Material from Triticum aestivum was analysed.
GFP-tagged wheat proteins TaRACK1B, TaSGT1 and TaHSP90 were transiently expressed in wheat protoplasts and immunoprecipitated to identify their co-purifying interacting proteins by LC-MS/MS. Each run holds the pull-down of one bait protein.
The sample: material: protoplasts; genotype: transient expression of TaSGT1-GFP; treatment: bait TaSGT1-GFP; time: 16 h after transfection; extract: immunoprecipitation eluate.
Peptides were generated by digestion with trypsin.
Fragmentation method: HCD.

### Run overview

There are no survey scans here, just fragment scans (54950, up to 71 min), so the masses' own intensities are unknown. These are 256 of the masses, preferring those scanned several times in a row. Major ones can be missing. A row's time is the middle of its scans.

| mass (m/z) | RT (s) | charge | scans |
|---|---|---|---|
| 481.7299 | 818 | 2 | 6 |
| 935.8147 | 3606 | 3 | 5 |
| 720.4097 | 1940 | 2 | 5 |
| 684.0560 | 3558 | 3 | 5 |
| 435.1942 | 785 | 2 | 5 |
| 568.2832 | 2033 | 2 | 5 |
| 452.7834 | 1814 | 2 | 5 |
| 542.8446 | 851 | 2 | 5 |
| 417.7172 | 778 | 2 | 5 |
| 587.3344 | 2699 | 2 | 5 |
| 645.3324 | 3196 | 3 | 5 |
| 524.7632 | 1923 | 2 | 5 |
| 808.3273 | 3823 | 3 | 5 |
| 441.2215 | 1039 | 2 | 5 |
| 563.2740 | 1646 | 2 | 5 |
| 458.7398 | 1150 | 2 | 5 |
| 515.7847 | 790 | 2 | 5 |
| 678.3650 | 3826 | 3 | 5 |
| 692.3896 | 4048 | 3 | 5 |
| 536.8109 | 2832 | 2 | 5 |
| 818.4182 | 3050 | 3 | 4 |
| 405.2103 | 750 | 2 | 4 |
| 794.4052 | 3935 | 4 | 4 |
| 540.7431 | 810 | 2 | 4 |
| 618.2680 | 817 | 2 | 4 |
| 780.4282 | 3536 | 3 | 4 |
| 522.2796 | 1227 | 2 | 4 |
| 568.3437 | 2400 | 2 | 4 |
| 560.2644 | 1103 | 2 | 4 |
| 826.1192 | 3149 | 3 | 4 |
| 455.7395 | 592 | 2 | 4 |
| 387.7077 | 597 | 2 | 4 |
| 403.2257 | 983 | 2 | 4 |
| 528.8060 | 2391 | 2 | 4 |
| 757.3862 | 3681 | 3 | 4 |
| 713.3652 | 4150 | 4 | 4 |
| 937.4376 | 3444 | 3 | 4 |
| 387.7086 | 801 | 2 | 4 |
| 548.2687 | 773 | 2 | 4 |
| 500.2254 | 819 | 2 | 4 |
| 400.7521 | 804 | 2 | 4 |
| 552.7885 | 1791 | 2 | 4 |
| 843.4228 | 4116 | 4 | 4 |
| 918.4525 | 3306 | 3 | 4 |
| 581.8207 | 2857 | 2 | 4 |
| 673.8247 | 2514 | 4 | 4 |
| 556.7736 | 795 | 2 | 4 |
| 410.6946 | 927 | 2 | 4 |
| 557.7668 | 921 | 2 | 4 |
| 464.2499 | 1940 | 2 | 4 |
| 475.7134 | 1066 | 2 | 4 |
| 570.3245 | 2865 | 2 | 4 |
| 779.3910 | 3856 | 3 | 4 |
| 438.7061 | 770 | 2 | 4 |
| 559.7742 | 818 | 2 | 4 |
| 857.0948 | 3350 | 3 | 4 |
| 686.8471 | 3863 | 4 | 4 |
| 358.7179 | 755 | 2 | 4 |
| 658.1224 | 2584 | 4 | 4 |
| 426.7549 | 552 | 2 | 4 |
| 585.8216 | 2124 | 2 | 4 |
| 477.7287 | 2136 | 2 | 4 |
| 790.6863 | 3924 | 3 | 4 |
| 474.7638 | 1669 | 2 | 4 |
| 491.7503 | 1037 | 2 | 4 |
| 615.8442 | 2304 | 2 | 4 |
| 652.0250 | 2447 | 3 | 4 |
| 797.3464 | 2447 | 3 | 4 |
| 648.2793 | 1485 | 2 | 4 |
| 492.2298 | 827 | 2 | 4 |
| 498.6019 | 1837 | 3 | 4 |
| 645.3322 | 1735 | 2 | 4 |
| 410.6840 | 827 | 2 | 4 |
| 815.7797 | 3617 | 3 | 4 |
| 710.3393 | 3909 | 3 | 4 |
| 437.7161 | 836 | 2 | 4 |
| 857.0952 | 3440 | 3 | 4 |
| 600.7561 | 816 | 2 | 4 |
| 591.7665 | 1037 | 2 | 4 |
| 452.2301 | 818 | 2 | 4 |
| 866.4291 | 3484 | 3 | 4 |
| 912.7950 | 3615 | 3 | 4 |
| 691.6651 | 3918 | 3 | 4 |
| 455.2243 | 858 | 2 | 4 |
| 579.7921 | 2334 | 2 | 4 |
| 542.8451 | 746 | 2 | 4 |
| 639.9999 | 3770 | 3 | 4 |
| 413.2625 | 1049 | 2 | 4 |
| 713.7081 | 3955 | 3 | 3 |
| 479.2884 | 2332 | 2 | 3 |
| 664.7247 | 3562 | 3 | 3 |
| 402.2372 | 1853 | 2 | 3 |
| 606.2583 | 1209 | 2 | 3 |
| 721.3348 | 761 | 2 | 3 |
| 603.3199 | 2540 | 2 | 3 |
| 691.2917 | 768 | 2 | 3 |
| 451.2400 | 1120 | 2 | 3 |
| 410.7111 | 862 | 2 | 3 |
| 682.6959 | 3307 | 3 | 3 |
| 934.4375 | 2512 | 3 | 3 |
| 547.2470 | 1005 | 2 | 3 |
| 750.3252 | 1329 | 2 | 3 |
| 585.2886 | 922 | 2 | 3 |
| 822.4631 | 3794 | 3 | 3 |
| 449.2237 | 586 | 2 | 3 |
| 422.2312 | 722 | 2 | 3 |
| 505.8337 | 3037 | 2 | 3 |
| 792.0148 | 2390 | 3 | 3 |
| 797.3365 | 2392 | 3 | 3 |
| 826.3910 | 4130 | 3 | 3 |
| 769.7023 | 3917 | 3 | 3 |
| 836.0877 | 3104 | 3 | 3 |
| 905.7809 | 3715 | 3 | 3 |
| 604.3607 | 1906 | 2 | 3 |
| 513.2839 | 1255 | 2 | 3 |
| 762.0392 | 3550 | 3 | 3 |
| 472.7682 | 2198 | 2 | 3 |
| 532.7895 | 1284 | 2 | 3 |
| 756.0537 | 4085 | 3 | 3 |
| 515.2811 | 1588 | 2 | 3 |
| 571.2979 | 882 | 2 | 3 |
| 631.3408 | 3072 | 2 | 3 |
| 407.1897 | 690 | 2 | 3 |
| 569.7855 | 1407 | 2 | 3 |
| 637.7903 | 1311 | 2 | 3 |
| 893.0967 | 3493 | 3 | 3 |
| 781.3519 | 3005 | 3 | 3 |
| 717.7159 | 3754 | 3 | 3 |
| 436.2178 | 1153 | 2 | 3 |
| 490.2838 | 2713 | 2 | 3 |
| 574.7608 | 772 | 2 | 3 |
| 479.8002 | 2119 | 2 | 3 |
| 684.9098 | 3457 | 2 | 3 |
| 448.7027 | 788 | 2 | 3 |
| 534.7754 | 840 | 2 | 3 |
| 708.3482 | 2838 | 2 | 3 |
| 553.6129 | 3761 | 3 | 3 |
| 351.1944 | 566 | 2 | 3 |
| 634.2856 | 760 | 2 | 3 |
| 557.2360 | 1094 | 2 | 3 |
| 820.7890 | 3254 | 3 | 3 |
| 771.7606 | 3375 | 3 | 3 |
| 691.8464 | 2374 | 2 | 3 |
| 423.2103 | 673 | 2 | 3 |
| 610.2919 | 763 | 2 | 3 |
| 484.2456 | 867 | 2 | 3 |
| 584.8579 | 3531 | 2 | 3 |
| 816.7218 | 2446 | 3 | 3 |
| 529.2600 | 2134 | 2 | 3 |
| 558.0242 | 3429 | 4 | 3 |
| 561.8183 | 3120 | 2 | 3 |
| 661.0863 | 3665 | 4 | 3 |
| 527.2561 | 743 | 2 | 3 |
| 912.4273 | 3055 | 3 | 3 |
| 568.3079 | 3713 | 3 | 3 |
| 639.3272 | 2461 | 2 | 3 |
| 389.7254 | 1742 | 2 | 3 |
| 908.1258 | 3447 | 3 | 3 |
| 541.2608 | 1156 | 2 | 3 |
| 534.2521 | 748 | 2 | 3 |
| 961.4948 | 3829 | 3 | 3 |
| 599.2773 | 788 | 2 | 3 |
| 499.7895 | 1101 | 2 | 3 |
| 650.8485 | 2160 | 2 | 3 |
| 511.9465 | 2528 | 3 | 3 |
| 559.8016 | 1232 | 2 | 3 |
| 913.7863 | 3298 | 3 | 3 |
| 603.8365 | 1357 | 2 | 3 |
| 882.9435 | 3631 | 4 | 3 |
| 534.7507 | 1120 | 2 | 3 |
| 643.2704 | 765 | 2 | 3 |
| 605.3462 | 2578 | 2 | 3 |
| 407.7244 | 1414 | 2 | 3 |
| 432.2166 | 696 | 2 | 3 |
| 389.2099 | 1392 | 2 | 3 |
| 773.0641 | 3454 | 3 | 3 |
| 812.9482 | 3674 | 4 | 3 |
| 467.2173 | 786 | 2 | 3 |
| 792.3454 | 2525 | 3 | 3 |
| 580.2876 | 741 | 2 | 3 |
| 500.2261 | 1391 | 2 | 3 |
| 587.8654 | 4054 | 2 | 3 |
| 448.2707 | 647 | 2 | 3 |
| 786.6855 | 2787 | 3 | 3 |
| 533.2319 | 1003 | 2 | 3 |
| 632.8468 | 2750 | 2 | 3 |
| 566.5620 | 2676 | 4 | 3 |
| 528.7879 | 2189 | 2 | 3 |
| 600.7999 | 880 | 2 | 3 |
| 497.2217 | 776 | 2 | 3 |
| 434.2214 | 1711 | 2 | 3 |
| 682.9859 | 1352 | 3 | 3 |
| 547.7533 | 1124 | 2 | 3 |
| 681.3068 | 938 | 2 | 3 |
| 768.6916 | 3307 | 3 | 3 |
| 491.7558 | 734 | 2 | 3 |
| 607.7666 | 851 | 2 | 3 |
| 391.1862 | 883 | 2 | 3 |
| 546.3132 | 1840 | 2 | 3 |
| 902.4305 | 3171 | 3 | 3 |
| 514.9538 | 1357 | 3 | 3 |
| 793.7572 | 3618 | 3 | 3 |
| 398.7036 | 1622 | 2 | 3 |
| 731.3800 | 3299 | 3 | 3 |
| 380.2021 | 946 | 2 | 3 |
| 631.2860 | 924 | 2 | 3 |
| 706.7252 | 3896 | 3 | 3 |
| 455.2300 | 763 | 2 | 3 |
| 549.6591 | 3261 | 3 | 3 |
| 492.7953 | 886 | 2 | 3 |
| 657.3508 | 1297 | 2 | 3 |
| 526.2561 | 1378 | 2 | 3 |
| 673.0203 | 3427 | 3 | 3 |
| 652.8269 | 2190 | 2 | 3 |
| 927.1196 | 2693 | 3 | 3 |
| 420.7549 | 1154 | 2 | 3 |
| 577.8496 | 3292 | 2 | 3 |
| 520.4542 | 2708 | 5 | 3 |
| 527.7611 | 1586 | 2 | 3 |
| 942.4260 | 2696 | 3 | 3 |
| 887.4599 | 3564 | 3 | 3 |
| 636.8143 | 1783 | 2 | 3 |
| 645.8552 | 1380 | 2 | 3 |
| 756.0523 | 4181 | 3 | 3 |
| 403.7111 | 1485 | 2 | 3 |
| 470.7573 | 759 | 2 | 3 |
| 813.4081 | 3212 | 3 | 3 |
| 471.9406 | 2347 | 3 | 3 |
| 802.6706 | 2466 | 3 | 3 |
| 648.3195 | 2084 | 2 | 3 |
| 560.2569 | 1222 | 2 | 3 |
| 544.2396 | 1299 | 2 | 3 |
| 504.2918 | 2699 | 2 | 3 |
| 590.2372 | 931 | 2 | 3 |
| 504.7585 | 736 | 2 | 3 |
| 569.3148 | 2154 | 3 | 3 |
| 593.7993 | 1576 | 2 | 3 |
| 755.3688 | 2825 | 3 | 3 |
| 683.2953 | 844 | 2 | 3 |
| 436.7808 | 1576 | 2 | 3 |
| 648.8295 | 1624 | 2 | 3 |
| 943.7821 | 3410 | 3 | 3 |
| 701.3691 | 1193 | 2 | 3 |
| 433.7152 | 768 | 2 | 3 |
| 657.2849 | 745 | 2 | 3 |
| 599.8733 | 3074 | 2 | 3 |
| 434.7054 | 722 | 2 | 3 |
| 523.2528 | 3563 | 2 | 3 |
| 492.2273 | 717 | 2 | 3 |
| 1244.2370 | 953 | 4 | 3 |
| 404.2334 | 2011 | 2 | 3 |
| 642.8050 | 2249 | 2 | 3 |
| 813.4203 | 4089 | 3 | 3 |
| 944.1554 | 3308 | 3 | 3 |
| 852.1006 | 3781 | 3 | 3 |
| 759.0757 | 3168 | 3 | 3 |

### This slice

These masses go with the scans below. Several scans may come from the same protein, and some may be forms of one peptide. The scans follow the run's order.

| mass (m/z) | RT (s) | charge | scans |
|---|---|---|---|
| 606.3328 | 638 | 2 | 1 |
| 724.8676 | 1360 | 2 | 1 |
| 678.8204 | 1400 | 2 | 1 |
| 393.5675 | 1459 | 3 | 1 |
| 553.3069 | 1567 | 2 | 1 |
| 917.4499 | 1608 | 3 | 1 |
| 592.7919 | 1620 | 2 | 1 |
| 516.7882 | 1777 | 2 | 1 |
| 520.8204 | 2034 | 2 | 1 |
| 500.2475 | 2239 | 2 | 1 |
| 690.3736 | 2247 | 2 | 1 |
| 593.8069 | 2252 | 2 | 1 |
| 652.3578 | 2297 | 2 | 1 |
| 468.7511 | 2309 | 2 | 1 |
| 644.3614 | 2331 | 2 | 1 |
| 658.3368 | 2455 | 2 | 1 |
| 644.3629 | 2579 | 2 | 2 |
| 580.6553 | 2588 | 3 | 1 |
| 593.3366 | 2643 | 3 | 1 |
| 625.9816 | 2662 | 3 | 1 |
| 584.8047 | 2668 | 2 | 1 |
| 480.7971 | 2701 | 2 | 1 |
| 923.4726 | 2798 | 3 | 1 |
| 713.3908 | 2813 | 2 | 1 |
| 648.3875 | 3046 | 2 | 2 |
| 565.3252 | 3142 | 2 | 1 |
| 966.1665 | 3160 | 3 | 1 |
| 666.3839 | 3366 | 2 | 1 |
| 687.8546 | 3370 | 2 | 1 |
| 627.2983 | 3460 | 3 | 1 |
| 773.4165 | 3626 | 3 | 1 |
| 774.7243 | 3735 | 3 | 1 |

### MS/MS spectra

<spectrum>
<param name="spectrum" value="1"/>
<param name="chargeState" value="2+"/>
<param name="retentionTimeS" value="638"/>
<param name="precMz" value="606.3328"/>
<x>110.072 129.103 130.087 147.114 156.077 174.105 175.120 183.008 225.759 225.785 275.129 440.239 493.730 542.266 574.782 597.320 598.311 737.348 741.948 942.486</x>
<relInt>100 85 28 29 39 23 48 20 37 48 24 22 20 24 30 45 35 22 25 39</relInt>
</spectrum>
Ion assignments: none made
Suggested sequence: no reliable match

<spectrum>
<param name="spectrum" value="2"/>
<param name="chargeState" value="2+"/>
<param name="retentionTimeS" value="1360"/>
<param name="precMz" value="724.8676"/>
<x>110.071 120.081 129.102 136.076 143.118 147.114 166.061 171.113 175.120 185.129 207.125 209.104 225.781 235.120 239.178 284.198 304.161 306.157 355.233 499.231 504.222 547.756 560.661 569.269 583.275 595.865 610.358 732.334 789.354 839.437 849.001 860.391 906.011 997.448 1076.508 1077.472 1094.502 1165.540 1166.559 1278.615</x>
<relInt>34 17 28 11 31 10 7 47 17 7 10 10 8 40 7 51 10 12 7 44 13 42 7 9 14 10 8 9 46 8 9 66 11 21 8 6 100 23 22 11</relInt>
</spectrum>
Ion assignments: 175.120 -> y1, 569.269 -> y5, 732.334 -> y6, 789.354 -> y7, 860.391 -> y8, 997.448 -> y9, 499.231 -> y9^2+, 1094.502 -> y10, 547.756 -> y10^2+, 1165.540 -> y11, 583.275 -> y11^2+, 1278.615 -> y12, 171.113 -> b2, 284.198 -> b3, 355.233 -> b4, 1077.472 -> y10-17, 143.118 -> a2, 185.129 -> internal IA, 207.125 -> internal PH-28, 209.104 -> internal HA, 235.120 -> internal PH, 306.157 -> internal APH, 110.071 -> imm. H, 136.076 -> imm. Y
Suggested sequence: AVIAPHAGYSYSGR
Match confidence: firm, 99%

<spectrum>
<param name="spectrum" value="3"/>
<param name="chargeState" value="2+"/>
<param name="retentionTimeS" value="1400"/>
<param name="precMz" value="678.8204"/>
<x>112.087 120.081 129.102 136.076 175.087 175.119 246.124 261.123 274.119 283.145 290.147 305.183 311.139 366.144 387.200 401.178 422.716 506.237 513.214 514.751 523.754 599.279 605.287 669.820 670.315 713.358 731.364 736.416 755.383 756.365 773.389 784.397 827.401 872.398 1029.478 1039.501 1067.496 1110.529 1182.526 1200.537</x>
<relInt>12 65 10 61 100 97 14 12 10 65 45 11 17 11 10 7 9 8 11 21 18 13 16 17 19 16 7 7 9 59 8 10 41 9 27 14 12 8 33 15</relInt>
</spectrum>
Ion assignments: none made
Suggested sequence: unknown

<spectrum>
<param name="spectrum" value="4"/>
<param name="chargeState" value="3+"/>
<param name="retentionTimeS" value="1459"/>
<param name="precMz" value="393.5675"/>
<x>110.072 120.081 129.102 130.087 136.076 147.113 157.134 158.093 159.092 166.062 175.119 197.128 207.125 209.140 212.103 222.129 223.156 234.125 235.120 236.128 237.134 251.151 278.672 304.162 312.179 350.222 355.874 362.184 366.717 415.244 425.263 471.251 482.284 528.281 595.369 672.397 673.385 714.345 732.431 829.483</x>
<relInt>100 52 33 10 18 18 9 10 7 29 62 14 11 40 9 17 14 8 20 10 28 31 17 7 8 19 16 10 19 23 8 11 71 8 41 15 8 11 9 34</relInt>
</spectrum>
Ion assignments: 175.119 -> y1, 312.179 -> y2, 425.263 -> y3, 482.284 -> y4, 595.369 -> y5, 732.431 -> y6, 366.717 -> y6^2+, 829.483 -> y7, 415.244 -> y7^2+, 355.874 -> y9^3+, 251.151 -> b2, 350.222 -> b3, 158.093 -> y1-17, 223.156 -> a2, 197.128 -> internal VP, 207.125 -> internal PH-28, 209.140 -> internal HV-28, 235.120 -> internal PH, 237.134 -> internal HV, 471.251 -> internal HVPH, 110.072 -> imm. H
Suggested sequence: IHVPHIGLHR
Match confidence: firm, 99%

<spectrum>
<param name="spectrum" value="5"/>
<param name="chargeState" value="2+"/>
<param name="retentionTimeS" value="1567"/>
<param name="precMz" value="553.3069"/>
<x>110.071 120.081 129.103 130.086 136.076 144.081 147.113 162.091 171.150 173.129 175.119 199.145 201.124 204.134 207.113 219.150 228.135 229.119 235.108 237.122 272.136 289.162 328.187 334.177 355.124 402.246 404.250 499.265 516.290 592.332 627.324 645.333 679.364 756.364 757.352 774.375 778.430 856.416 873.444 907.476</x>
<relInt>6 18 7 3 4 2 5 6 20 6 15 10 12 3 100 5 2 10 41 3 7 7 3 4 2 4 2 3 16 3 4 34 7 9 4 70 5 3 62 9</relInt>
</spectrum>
Ion assignments: 147.113 -> y1, 204.134 -> y2, 404.250 -> y4, 592.332 -> y6, 679.364 -> y7, 778.430 -> y8, 907.476 -> y9, 199.145 -> b2, 328.187 -> b3, 129.103 -> y1-18, 130.086 -> y1-17, 171.150 -> a2
Suggested sequence: VVEVSTSSLGK
Match confidence: good, 90%
Looks chimeric with: SFVEENINR [z=2] - 175.119 -> y1, 235.108 -> b2, 289.162 -> y2, 334.177 -> b3, 402.246 -> y3, 516.290 -> y4, 645.333 -> y5, 774.375 -> y6, 873.444 -> y7

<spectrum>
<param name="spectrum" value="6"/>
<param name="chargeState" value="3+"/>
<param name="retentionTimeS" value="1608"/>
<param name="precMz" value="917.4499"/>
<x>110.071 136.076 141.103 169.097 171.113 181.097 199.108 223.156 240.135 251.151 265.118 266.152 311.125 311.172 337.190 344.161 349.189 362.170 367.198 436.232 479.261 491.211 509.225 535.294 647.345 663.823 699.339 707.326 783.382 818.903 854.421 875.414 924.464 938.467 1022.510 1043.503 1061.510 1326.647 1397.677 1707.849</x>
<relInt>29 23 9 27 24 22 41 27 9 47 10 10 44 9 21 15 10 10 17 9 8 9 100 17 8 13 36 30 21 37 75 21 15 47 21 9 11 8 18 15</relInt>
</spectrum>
Ion assignments: 311.125 -> y2, 509.225 -> y4, 707.326 -> y6, 875.414 -> y8, 1043.503 -> y10, 251.151 -> b2, 436.232 -> b5, 535.294 -> b6, 924.464 -> b10, 1061.510 -> b11, 1326.647 -> b14, 663.823 -> b14^2+, 1397.677 -> b15, 699.339 -> b15^2+, 783.382 -> b17^2+, 818.903 -> b18^2+, 1707.849 -> b19, 854.421 -> b19^2+, 938.467 -> b21^2+, 1022.510 -> b23^2+, 491.211 -> y4-18, 223.156 -> a2, 141.103 -> internal AP-28, 169.097 -> internal AP, 171.113 -> internal LG, 181.097 -> internal PT-18, 199.108 -> internal PT, 240.135 -> internal AAP, 265.118 -> internal TY, 266.152 -> internal PAP, 311.172 -> internal AAPA, 337.190 -> internal APAP, 344.161 -> internal PTY-18, 362.170 -> internal PTY, 367.198 -> internal PAPT, 479.261 -> internal PAAAPA, 110.071 -> imm. H, 136.076 -> imm. Y
Suggested sequence: HLGGAVSSSQHHGAAPAAAPAPAPTPTYE
Match confidence: firm, 99%

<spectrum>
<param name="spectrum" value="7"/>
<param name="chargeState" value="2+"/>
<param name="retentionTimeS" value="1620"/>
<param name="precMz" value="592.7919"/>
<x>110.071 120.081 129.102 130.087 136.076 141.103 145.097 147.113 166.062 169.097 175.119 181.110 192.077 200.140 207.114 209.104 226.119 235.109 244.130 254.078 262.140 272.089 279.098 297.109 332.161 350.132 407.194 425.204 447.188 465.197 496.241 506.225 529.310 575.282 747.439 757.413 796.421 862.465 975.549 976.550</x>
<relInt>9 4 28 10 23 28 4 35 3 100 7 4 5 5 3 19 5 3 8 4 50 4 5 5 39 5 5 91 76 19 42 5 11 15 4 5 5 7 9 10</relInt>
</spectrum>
Ion assignments: 147.113 -> y1, 796.421 -> y8, 129.102 -> y1-18, 130.087 -> y1-17, 200.140 -> y2-18, 272.089 -> b3-18, 136.076 -> imm. Y
Suggested sequence: DSSVSYASAVAK
Match confidence: tentative, 60%

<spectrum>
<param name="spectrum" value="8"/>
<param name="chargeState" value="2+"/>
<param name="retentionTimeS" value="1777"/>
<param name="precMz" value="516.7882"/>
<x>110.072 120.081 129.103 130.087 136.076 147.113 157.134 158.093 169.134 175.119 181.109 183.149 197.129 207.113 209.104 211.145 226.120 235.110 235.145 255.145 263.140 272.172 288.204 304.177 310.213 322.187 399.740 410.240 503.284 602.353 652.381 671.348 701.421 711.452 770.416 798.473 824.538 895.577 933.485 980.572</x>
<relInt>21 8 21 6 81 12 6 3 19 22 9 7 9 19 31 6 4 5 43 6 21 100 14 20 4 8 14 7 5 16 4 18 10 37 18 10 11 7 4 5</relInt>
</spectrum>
Ion assignments: 147.113 -> y1, 503.284 -> y4, 602.353 -> y5, 701.421 -> y6, 798.473 -> y7, 399.740 -> y7^2+, 235.110 -> b2, 129.103 -> y1-18, 130.087 -> y1-17, 207.113 -> a2, 410.240 -> internal PVVN, 136.076 -> imm. Y
Suggested sequence: YAPVVNIEK
Match confidence: good, 95%
Looks chimeric with: HAIPIVIGGR [z=2] - 175.119 -> y1, 209.104 -> b2, 322.187 -> b3, 711.452 -> y7, 824.538 -> y8, 895.577 -> y9

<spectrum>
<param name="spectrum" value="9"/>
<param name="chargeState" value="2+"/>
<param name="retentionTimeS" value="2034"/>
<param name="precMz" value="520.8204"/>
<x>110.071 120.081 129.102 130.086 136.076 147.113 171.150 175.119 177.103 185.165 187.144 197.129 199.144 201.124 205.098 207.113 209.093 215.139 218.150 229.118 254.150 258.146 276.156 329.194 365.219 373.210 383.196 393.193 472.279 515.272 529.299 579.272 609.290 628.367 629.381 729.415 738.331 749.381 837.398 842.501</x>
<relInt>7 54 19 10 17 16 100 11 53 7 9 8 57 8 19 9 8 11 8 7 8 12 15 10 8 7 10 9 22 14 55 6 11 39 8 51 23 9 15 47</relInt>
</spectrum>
Ion assignments: 147.113 -> y1, 276.156 -> y2, 472.279 -> y4, 529.299 -> y5, 628.367 -> y6, 729.415 -> y7, 842.501 -> y8, 199.144 -> b2, 129.102 -> y1-18, 130.086 -> y1-17, 258.146 -> y2-18, 171.150 -> a2, 187.144 -> internal IT-28, 197.129 -> internal PV, 201.124 -> internal TV, 215.139 -> internal IT, 229.118 -> internal VE, 254.150 -> internal VGP, 383.196 -> internal GPVE
Suggested sequence: VVITVGPVEK
Match confidence: firm, 99%
Looks chimeric with: GFVEEDFAK [z=2] - 205.098 -> b2, 218.150 -> y2, 365.219 -> y3, 609.290 -> y5, 738.331 -> y6, 837.398 -> y7

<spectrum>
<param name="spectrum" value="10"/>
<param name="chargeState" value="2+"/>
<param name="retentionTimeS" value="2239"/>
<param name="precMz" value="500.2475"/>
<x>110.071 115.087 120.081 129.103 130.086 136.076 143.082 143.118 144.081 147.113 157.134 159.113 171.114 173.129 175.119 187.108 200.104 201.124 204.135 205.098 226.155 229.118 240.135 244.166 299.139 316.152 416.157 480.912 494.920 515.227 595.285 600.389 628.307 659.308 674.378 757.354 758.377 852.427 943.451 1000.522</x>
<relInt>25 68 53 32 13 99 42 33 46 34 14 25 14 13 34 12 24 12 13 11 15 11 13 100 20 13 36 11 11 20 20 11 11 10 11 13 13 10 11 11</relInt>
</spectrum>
Ion assignments: 175.119 -> y1, 595.285 -> y5, 852.427 -> y8, 205.098 -> b2, 120.081 -> imm. F
Suggested sequence: FGSIFSADR
Match confidence: fair, 65%
Next best: FGNSDFKGK - speculative, 5%
The evidence is split between these peptides.

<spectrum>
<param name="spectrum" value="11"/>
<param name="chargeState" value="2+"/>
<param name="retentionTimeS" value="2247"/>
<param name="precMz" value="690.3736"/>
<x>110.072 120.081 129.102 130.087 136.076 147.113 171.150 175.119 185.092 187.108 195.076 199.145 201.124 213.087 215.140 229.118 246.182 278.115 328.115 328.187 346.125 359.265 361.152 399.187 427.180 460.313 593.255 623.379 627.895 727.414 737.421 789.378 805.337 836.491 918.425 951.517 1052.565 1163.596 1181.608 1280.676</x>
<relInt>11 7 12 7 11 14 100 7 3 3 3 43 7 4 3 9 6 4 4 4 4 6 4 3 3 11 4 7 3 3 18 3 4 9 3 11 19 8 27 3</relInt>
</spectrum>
Ion assignments: 147.113 -> y1, 246.182 -> y2, 359.265 -> y3, 460.313 -> y4, 623.379 -> y5, 737.421 -> y6, 836.491 -> y7, 951.517 -> y8, 1052.565 -> y9, 1181.608 -> y10, 1280.676 -> y11, 199.145 -> b2, 328.187 -> b3, 129.102 -> y1-18, 130.087 -> y1-17, 1163.596 -> y10-18, 171.150 -> a2, 201.124 -> internal VE-28, 215.140 -> internal TL, 229.118 -> internal VE, 278.115 -> internal NY, 328.115 -> internal ETD-18, 346.125 -> internal ETD, 136.076 -> imm. Y
Suggested sequence: VVETDVNYTLVK
Match confidence: firm, 99%

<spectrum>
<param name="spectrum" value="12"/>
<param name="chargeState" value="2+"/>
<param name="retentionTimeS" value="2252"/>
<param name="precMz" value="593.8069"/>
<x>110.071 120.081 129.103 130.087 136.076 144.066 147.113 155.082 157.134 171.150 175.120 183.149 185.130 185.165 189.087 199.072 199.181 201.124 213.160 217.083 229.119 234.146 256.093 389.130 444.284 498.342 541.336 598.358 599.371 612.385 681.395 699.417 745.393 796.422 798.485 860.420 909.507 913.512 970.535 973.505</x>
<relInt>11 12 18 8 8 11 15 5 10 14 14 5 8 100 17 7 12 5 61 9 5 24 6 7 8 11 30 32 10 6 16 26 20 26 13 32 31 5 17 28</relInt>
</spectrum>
Ion assignments: 147.113 -> y1, 185.130 -> b2, 129.103 -> y1-18, 130.087 -> y1-17, 157.134 -> a2, 120.081 -> imm. F
Suggested sequence: IAEFTTTFEK
Match confidence: tentative, 60%
Next best: ESSAGLTHIGSK - speculative, 5%
The evidence is split between these peptides.

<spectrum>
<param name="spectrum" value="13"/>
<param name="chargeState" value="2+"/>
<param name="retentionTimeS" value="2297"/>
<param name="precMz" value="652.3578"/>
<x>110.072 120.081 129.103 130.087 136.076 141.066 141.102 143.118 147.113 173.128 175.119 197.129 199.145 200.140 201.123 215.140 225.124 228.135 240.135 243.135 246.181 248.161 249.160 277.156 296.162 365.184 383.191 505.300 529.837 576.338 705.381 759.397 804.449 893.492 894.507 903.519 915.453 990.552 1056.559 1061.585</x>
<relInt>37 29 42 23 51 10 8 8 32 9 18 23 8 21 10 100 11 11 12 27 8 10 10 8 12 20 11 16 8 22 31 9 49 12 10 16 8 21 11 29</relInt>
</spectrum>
Ion assignments: 147.113 -> y1, 248.161 -> y2, 505.300 -> y5, 576.338 -> y6, 705.381 -> y7, 804.449 -> y8, 903.519 -> y9, 990.552 -> y10, 1061.585 -> y11, 243.135 -> b2, 1056.559 -> b11, 129.103 -> y1-18, 130.087 -> y1-17, 225.124 -> b2-18, 296.162 -> b3-18, 383.191 -> b4-18, 215.140 -> a2, 173.128 -> internal SL-28, 199.145 -> internal VV, 201.123 -> internal SL
Suggested sequence: EIASVVEAGSLTK
Match confidence: firm, 99%

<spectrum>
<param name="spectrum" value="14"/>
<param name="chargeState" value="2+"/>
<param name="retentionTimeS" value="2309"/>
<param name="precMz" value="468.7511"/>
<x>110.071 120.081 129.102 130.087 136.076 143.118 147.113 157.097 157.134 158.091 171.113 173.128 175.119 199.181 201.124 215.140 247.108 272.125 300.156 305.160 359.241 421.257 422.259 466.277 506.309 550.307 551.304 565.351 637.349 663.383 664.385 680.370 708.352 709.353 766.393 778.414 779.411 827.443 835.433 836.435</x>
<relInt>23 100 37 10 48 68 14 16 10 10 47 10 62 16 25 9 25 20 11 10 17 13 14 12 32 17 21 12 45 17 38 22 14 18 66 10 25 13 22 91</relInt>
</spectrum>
Ion assignments: 175.119 -> y1, 421.257 -> y3, 663.383 -> y5, 778.414 -> y6, 835.433 -> y7, 157.097 -> b2, 272.125 -> b3, 158.091 -> y1-17, 305.160 -> y2-17, 129.102 -> a2, 120.081 -> imm. F, 664.385 -> y5 isotope, 779.411 -> y6 isotope, 836.435 -> y7 isotope
Suggested sequence: VGDLEVFR picked at isotope +2
Match confidence: good, 90%

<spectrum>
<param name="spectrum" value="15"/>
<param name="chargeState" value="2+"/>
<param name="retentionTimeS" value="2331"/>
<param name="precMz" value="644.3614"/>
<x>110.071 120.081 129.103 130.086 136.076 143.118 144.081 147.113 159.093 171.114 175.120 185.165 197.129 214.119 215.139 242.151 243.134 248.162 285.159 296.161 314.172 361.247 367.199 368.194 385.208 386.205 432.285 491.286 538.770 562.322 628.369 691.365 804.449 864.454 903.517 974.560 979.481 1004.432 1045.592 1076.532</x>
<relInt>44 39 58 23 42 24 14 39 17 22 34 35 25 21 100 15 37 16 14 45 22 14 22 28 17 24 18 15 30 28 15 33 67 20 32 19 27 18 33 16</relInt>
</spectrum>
Ion assignments: 147.113 -> y1, 248.162 -> y2, 491.286 -> y5, 562.322 -> y6, 691.365 -> y7, 804.449 -> y8, 903.517 -> y9, 974.560 -> y10, 1045.592 -> y11, 243.134 -> b2, 314.172 -> b3, 385.208 -> b4, 129.103 -> y1-18, 130.086 -> y1-17, 296.161 -> b3-18, 367.199 -> b4-18, 215.139 -> a2, 143.118 -> internal AV-28, 171.114 -> internal AV, 242.151 -> internal AAV
Suggested sequence: EIAAVIEAGSVTK
Match confidence: tentative, 50%
Next best: EIAAVIEAGSLSK - tentative, 45%
The evidence is split between these peptides.

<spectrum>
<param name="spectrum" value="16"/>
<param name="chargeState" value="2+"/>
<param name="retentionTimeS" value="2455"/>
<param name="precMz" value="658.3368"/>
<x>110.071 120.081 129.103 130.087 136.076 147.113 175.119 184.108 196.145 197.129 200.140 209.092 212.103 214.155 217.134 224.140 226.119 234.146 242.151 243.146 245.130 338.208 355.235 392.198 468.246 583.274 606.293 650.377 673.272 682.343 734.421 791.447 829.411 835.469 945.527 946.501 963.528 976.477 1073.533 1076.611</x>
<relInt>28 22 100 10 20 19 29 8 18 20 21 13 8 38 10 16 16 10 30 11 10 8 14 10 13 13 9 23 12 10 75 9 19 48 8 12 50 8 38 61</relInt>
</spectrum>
Ion assignments: 147.113 -> y1, 234.146 -> y2, 468.246 -> y4, 583.274 -> y5, 682.343 -> y6, 829.411 -> y7, 976.477 -> y8, 1073.533 -> y9, 243.146 -> b2, 129.103 -> y1-18, 130.087 -> y1-17, 226.119 -> b2-17, 392.198 -> internal PFF, 606.293 -> internal PFFVD, 120.081 -> imm. F
Suggested sequence: KNPFFVDFSSK
Match confidence: firm, 99%

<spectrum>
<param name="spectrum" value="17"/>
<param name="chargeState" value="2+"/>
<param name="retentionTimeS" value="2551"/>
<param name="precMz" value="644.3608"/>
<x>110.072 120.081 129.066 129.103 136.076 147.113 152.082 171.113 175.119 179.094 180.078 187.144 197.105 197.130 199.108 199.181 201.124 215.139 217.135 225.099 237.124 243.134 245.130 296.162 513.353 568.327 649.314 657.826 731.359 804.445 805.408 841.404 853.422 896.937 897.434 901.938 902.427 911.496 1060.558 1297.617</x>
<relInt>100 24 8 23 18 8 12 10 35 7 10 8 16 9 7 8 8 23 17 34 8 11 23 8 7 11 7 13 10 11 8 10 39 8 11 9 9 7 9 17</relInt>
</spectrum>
Ion assignments: 147.113 -> y1, 804.445 -> y8, 243.134 -> b2, 129.103 -> y1-18, 296.162 -> b3-18, 215.139 -> a2
Suggested sequence: EIAAVIEAGSLSK
Match confidence: tentative, 50%

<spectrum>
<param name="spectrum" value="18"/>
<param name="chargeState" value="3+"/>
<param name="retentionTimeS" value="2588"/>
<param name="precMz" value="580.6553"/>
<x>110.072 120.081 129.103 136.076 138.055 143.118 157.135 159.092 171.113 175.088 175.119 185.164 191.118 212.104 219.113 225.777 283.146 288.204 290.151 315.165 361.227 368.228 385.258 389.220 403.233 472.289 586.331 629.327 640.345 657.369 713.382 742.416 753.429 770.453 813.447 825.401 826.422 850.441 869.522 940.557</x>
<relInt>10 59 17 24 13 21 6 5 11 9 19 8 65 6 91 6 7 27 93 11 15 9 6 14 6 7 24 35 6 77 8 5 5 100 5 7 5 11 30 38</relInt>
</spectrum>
Ion assignments: 175.119 -> y1, 288.204 -> y2, 403.233 -> y3, 629.327 -> y5, 315.165 -> y5^2+, 742.416 -> y6, 813.447 -> y7, 713.382 -> b7
Suggested sequence: SKPTVEALTAIPEDIR
Match confidence: good, 90%
Looks chimeric with: AFAVLANSPLR [z=2] - 219.113 -> b2, 290.151 -> b3, 385.258 -> y3, 389.220 -> b4, 472.289 -> y4, 586.331 -> y5, 657.369 -> y6, 770.453 -> y7, 869.522 -> y8, 940.557 -> y9

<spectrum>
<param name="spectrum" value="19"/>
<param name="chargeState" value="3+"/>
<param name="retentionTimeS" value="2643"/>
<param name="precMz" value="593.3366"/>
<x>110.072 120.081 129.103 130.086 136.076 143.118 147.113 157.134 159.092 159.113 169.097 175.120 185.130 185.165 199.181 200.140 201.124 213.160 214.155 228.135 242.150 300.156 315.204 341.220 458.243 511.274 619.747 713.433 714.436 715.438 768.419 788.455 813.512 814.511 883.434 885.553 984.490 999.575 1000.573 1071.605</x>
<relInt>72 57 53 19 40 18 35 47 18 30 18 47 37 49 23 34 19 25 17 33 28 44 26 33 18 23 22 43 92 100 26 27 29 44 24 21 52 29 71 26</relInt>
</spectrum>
Ion assignments: 175.120 -> y1, 511.274 -> y4, 768.419 -> y7, 883.434 -> y8, 984.490 -> y9, 213.160 -> b2, 341.220 -> b3, 185.165 -> a2, 110.072 -> imm. H
Suggested sequence: VLQLINITDTGVHAQR
Match confidence: good, 90%

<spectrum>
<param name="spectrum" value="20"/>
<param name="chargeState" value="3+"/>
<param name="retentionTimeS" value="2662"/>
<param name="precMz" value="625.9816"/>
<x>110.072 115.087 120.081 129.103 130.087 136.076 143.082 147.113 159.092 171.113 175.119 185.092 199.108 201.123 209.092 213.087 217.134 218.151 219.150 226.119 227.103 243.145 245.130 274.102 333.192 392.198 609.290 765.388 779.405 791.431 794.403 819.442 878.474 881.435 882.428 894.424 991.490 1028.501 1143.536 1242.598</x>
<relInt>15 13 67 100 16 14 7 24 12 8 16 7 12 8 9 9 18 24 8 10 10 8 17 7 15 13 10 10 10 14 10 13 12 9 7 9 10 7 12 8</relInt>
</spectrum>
Ion assignments: 147.113 -> y1, 218.151 -> y2, 609.290 -> y5, 794.403 -> y7, 881.435 -> y8, 1028.501 -> y9, 1143.536 -> y10, 1242.598 -> y11, 243.145 -> b2, 129.103 -> y1-18, 130.087 -> y1-17, 201.123 -> y2-17, 226.119 -> b2-17, 333.192 -> internal GKF, 392.198 -> internal PFF, 120.081 -> imm. F
Suggested sequence: KNPFFVDFSGKFEDAK
Match confidence: firm, 99%

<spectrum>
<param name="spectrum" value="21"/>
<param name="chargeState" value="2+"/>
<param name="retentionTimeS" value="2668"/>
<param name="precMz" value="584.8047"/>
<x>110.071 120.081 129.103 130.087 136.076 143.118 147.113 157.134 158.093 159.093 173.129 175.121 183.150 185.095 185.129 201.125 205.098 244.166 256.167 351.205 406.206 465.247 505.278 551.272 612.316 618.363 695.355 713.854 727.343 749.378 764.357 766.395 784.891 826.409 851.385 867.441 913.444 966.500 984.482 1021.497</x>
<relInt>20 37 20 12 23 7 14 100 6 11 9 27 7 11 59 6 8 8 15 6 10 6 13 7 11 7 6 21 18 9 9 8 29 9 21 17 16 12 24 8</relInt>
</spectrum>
Ion assignments: 147.113 -> y1, 351.205 -> y3, 465.247 -> y4, 612.316 -> y5, 727.343 -> y6, 826.409 -> y7, 913.444 -> y8, 984.482 -> y9, 185.129 -> b2, 256.167 -> b3, 129.103 -> y1-18, 130.087 -> y1-17, 157.134 -> a2, 205.098 -> internal GF, 120.081 -> imm. F
Suggested sequence: ALASVDFNGFK
Match confidence: firm, 99%

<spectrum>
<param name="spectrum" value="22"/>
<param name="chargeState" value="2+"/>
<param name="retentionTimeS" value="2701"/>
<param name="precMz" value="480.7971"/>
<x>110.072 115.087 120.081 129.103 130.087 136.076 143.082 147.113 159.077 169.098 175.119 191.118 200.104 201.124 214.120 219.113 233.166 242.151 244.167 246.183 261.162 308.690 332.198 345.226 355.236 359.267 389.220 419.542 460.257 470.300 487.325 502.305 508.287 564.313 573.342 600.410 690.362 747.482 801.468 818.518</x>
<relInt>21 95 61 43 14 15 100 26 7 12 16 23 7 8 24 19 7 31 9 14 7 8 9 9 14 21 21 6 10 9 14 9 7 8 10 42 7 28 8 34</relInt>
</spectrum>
Ion assignments: 147.113 -> y1, 246.183 -> y2, 359.267 -> y3, 487.325 -> y4, 244.167 -> y4^2+, 600.410 -> y5, 747.482 -> y6, 818.518 -> y7, 143.082 -> b2, 214.120 -> b3, 129.103 -> y1-18, 130.087 -> y1-17, 470.300 -> y4-17, 115.087 -> a2, 191.118 -> internal AF-28, 219.113 -> internal AF, 233.166 -> internal FL-28, 242.151 -> internal LQ, 261.162 -> internal FL, 332.198 -> internal AFL, 355.236 -> internal LQL, 389.220 -> internal FLQ, 460.257 -> internal AFLQ, 502.305 -> internal FLQL, 120.081 -> imm. F
Suggested sequence: AAAFLQLVK
Match confidence: firm, 99%

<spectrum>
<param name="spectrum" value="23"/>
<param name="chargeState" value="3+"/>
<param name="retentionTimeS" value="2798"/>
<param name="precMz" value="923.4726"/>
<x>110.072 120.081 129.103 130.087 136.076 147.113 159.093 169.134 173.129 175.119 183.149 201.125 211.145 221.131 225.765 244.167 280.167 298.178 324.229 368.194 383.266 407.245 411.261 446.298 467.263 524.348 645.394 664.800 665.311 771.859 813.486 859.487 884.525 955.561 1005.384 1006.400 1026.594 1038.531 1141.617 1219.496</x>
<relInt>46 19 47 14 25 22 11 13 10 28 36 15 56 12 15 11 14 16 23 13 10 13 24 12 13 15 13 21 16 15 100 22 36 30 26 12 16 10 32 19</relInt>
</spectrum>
Ion assignments: 147.113 -> y1, 446.298 -> y4, 645.394 -> y6, 813.486 -> y8, 407.245 -> y8^2+, 884.525 -> y9, 955.561 -> y10, 1026.594 -> y11, 1141.617 -> y12, 201.125 -> b2, 298.178 -> b3, 411.261 -> b4, 524.348 -> b5, 129.103 -> y1-18, 130.087 -> y1-17, 280.167 -> b3-18, 173.129 -> a2, 383.266 -> a4, 183.149 -> internal PL-28, 211.145 -> internal PL, 324.229 -> internal PLL, 368.194 -> internal PAAQ, 467.263 -> internal PAAQV
Suggested sequence: LSPLLPKEDGSEM(ox)DVDAAAPAAQVSIK
Match confidence: good, 90%

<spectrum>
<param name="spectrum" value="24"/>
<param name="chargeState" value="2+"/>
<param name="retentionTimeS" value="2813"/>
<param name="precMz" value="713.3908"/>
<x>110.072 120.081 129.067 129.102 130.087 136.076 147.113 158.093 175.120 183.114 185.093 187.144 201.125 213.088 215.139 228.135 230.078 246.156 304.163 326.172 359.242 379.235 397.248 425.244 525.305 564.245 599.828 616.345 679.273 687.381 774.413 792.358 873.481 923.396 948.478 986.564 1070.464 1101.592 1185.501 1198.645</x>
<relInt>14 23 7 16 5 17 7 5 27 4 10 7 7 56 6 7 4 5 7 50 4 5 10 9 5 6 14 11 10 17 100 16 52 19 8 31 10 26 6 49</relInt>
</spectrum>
Ion assignments: 175.120 -> y1, 246.156 -> y2, 359.242 -> y3, 616.345 -> y5, 687.381 -> y6, 774.413 -> y7, 873.481 -> y8, 986.564 -> y9, 1101.592 -> y10, 1198.645 -> y11, 599.828 -> y11^2+, 129.067 -> b2, 228.135 -> b3, 158.093 -> y1-17, 185.093 -> internal PD-28, 213.088 -> internal PD, 326.172 -> internal PDL, 425.244 -> internal VPDL
Suggested sequence: AGVPDLVSAQELAR
Match confidence: firm, 99%
Looks chimeric with: GANDFMLDEMER [z=2] - 304.163 -> y2, 564.245 -> y4, 679.273 -> y5, 792.358 -> y6, 923.396 -> y7, 1070.464 -> y8, 1185.501 -> y9

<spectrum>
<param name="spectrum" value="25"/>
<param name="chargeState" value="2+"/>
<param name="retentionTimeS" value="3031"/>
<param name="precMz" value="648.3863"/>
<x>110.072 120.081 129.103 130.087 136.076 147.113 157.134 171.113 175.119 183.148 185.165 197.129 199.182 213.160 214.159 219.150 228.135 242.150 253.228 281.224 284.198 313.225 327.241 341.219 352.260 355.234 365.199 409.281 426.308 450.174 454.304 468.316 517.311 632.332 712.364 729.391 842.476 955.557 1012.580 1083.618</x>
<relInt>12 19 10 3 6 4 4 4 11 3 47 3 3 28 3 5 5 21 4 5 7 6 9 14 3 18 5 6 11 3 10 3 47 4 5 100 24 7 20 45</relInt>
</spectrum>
Ion assignments: 175.119 -> y1, 517.311 -> y5, 632.332 -> y6, 729.391 -> y7, 365.199 -> y7^2+, 842.476 -> y8, 955.557 -> y9, 1012.580 -> y10, 1083.618 -> y11, 213.160 -> b2, 284.198 -> b3, 341.219 -> b4, 454.304 -> b5, 712.364 -> y7-17, 185.165 -> a2, 313.225 -> a4, 426.308 -> a5, 171.113 -> internal VA, 228.135 -> internal VAG, 242.150 -> internal AGL, 355.234 -> internal AGLI
Suggested sequence: LVAGLIPDAGTIR
Match confidence: firm, 99%

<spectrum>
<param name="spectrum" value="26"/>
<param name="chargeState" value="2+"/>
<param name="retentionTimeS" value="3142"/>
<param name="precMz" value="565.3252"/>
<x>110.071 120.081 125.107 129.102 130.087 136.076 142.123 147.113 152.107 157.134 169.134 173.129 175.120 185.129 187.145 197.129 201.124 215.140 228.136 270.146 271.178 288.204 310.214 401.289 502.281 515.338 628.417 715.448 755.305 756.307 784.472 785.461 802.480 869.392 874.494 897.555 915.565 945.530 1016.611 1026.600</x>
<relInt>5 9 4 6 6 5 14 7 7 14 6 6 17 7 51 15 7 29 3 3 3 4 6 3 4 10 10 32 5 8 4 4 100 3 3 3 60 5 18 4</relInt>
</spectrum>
Ion assignments: 147.113 -> y1, 874.494 -> y8, 945.530 -> y9, 185.129 -> b2, 129.102 -> y1-18, 130.087 -> y1-17, 157.134 -> a2
Suggested sequence: ALADALDISLK
Match confidence: good, 90%

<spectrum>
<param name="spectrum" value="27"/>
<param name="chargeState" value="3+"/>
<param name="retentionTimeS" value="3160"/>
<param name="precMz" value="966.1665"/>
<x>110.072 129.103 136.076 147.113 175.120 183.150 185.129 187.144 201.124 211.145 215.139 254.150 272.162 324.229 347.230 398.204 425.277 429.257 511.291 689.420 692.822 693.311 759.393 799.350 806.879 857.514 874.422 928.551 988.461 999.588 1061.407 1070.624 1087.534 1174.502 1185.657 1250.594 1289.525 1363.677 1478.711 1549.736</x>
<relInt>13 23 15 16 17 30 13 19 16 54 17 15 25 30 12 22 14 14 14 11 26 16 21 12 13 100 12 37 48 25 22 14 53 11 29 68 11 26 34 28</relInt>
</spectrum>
Ion assignments: 147.113 -> y1, 347.230 -> y3, 689.420 -> y6, 857.514 -> y8, 429.257 -> y8^2+, 928.551 -> y9, 999.588 -> y10, 1070.624 -> y11, 1185.657 -> y12, 215.139 -> b2, 425.277 -> b4, 129.103 -> y1-18, 187.144 -> a2, 324.229 -> internal PLL, 398.204 -> internal PATQ, 511.291 -> internal PATQI
Suggested sequence: LTPLLPKEDEAEM(ox)DIDAAAPATQISIK
Match confidence: good, 90%

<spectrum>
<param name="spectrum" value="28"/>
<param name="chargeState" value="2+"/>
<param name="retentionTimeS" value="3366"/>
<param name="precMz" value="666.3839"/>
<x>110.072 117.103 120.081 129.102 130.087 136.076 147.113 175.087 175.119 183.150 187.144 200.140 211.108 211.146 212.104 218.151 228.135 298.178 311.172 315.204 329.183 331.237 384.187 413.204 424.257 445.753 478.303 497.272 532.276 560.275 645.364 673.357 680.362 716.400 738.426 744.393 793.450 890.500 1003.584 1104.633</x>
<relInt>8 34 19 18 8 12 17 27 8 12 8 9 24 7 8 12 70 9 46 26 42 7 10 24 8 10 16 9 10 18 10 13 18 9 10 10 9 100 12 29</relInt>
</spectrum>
Ion assignments: 147.113 -> y1, 218.151 -> y2, 331.237 -> y3, 478.303 -> y4, 680.362 -> y6, 793.450 -> y7, 890.500 -> y8, 445.753 -> y8^2+, 1003.584 -> y9, 1104.633 -> y10, 228.135 -> b2, 329.183 -> b3, 129.102 -> y1-18, 130.087 -> y1-17, 211.108 -> b2-17, 311.172 -> b3-18, 424.257 -> b4-18, 200.140 -> a2, 183.150 -> internal LP-28, 211.146 -> internal LP, 298.178 -> internal PLS, 413.204 -> internal PLSD, 560.275 -> internal PLSDF, 673.357 -> internal PLSDFL, 120.081 -> imm. F
Suggested sequence: VQTLPLSDFLAK
Match confidence: firm, 99%

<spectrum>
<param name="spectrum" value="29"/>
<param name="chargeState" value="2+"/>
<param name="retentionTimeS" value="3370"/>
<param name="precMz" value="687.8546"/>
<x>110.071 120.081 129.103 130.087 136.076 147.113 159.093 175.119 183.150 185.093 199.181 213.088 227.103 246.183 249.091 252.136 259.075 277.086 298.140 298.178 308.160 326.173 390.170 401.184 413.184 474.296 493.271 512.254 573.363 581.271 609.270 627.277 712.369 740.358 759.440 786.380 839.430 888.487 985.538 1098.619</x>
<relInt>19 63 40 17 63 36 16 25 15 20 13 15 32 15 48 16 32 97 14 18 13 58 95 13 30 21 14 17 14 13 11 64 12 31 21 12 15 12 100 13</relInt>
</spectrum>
Ion assignments: 147.113 -> y1, 246.183 -> y2, 474.296 -> y4, 573.363 -> y5, 759.440 -> y6, 888.487 -> y7, 985.538 -> y8, 493.271 -> y8^2+, 1098.619 -> y9, 277.086 -> b2, 390.170 -> b3, 129.103 -> y1-18, 130.087 -> y1-17, 213.088 -> b2-64, 259.075 -> b2-18, 326.173 -> b3-64, 249.091 -> a2, 227.103 -> internal PE, 401.184 -> internal WVD, 413.184 -> internal PEW, 512.254 -> internal PEWV, 627.277 -> internal PEWVD, 740.358 -> internal PEWVDI, 159.093 -> imm. W
Suggested sequence: M(ox)ELPEWVDIVK
Match confidence: firm, 99%

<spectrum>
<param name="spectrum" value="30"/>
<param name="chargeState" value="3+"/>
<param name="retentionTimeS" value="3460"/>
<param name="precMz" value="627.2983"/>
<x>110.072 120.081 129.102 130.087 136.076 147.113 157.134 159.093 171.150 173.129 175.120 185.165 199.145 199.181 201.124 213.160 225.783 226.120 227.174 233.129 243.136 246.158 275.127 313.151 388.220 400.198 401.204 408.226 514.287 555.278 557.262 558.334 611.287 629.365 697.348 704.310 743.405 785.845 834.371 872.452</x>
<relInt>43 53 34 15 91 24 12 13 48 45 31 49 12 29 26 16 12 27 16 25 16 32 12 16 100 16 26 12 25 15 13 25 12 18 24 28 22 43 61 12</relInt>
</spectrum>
Ion assignments: none made
Suggested sequence: no reliable match

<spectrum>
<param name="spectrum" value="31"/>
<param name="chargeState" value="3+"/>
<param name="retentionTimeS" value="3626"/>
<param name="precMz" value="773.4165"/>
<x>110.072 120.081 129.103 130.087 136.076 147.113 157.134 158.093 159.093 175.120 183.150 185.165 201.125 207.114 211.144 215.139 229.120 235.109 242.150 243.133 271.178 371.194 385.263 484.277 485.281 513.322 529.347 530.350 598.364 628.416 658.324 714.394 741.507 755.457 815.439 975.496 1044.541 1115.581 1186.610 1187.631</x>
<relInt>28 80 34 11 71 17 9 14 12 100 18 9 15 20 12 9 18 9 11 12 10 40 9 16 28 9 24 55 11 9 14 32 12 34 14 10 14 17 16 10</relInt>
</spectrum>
Ion assignments: 175.120 -> y1, 628.416 -> y5, 741.507 -> y6, 158.093 -> y1-17, 271.178 -> y2-17, 598.364 -> y10-17^2+, 110.072 -> imm. H
Suggested sequence: MATLHHDELGQETLLNLLLR picked at isotope +1
Match confidence: tentative, 60%

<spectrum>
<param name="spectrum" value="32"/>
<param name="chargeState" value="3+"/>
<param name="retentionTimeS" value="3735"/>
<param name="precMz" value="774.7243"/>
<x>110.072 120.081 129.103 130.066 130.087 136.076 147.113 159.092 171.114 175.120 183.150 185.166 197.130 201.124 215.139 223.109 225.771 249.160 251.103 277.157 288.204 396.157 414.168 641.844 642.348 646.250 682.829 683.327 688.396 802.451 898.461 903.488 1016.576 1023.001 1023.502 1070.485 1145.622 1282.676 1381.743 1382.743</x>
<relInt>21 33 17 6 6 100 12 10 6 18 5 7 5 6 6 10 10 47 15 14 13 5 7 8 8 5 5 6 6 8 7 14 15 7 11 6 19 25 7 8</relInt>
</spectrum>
Ion assignments: 175.120 -> y1, 288.204 -> y2, 688.396 -> y6, 802.451 -> y7, 903.488 -> y8, 1016.576 -> y9, 1145.622 -> y10, 1282.676 -> y11, 641.844 -> y11^2+, 1381.743 -> y12, 1023.001 -> y17^2+, 277.157 -> b2, 249.160 -> a2, 197.130 -> internal LT-18, 201.124 -> internal SL, 215.139 -> internal LT, 223.109 -> internal YS-28, 251.103 -> internal YS, 396.157 -> internal YSY-18, 414.168 -> internal YSY, 110.072 -> imm. H, 136.076 -> imm. Y, 642.348 -> y11^2+ isotope, 1023.502 -> y17^2+ isotope, 1382.743 -> y12 isotope
Suggested sequence: LYSYYSYVHELTNSLAEIR picked at isotope +1
Match confidence: firm, 99%

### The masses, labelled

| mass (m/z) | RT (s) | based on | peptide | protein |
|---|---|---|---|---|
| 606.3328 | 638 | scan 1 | unlabelled | - |
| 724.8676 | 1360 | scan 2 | AVIAPHAGYSYSGR | Protein MEMO1 (A0A3B6TYX6) |
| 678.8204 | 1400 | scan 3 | unlabelled | - |
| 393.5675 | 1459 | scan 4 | IHVPHIGLHR | Water stress and hypersensitive response domain-containing protein (A0A3B6LY08) |
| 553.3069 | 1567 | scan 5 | VVEVSTSSLGK | a variant or close relative of NAD(P)-binding domain-containing protein (A0A9R1FK39) |
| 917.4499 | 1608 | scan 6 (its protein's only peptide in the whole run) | HLGGAVSSSQHHGAAPAAAPAPAPTPTYE | GRAM domain-containing protein (A0A9R1I2B3) (rests on one peptide) |
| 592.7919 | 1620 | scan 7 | DSSVSYASAVAK (uncertain) | Protein MEMO1 (A0A3B6TYX6), if the peptide is right |
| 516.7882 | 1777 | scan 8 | YAPVVNIEK | Uncharacterized protein (A0A3B6KAF5) |
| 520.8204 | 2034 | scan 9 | VVITVGPVEK | NAD(P)-binding domain-containing protein (A0A9R1FK39) |
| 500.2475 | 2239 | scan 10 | FGSIFSADR (uncertain) | PCI domain-containing protein (A0A3B6KK71), if the peptide is right |
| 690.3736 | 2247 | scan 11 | VVETDVNYTLVK | NAD(P)-binding domain-containing protein (A0A9R1FK39) |
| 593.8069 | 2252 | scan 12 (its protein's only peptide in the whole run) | IAEFTTTFEK (uncertain) | GLTSCR protein conserved domain-containing protein (A0A9R1H427), if the peptide is right (rests on one peptide) |
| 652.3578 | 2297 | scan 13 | EIASVVEAGSLTK | PCI domain-containing protein (A0A3B6KK71) |
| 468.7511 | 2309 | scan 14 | VGDLEVFR picked at isotope +2 | PCI domain-containing protein (A0A3B6KK71) |
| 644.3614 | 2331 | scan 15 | EIAAVIEAGSVTK (uncertain) | a variant or close relative of PCI domain-containing protein (A0A3B6KK71), if the peptide is right |
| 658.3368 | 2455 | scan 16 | KNPFFVDFSSK | NAD(P)-binding domain-containing protein (A0A9R1FK39) |
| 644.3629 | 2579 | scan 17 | EIAAVIEAGSLSK (uncertain) | - |
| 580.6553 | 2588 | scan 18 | SKPTVEALTAIPEDIR | NAD(P)-binding domain-containing protein (A0A9R1FK39) |
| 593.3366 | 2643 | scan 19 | VLQLINITDTGVHAQR | Importin N-terminal domain-containing protein (A0A9R1F6D0) |
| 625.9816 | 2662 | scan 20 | KNPFFVDFSGKFEDAK | a variant or close relative of NAD(P)-binding domain-containing protein (A0A9R1FK39) |
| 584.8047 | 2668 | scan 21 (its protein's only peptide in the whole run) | ALASVDFNGFK | Leucine-rich repeat-containing N-terminal plant-type domain-containing protein (A0A3B6B2Q7) (rests on one peptide) |
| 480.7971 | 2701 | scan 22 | AAAFLQLVK | Uncharacterized protein (A0A3B6KAF5) |
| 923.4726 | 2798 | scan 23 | LSPLLPKEDGSEM(ox)DVDAAAPAAQVSIK | PCI domain-containing protein (A0A3B6KK71) |
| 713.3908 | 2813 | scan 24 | AGVPDLVSAQELAR | a variant or close relative of NAD(P)-binding domain-containing protein (A0A9R1FK39) |
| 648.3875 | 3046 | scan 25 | LVAGLIPDAGTIR | Water stress and hypersensitive response domain-containing protein (A0A3B6LY08) |
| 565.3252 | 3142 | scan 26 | ALADALDISLK | Importin N-terminal domain-containing protein (A0A9R1F6D0) |
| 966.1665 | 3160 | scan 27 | LTPLLPKEDEAEM(ox)DIDAAAPATQISIK | a variant or close relative of PCI domain-containing protein (A0A3B6KK71) |
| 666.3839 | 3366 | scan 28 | VQTLPLSDFLAK | NAD(P)-binding domain-containing protein (A0A9R1FK39) |
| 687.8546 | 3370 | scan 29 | M(ox)ELPEWVDIVK | 40S ribosomal protein S19 (A0A3B6KHQ4) |
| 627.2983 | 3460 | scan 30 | unlabelled | - |
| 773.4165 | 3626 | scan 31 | MATLHHDELGQETLLNLLLR picked at isotope +1 (uncertain) | PCI domain-containing protein (A0A3B6KK71), if the peptide is right |
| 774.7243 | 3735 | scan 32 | LYSYYSYVHELTNSLAEIR picked at isotope +1 | PCI domain-containing protein (A0A3B6KK71) |

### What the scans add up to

- Scans 4 and 25: 2 peptides of Water stress and hypersensitive response domain-containing protein (A0A3B6LY08). These scans cover residues 72-81 and 114-126 of its 361 residues.
- Scans 5, 9, 11, 16, 18, 20, 24 and 28: 8 peptides of NAD(P)-binding domain-containing protein (LOC123070463, A0A9R1FK39) or of its close relatives.
- Scans 8 and 22: 2 peptides of Uncharacterized protein (LOC123102281, A0A3B6KAF5). These scans cover residues 50-58 and 205-213 of its 322 residues.
- Scans 13, 14, 23, 27 and 32: 5 peptides of PCI domain-containing protein (LOC123104638, A0A3B6KK71) or of its close relatives. Scans 10, 15 and 31 may belong here too.
- Scans 19 and 26: 2 peptides of Importin N-terminal domain-containing protein (CFC21_035157, A0A9R1F6D0). These scans cover residues 521-536 and 849-859 of its 1082 residues.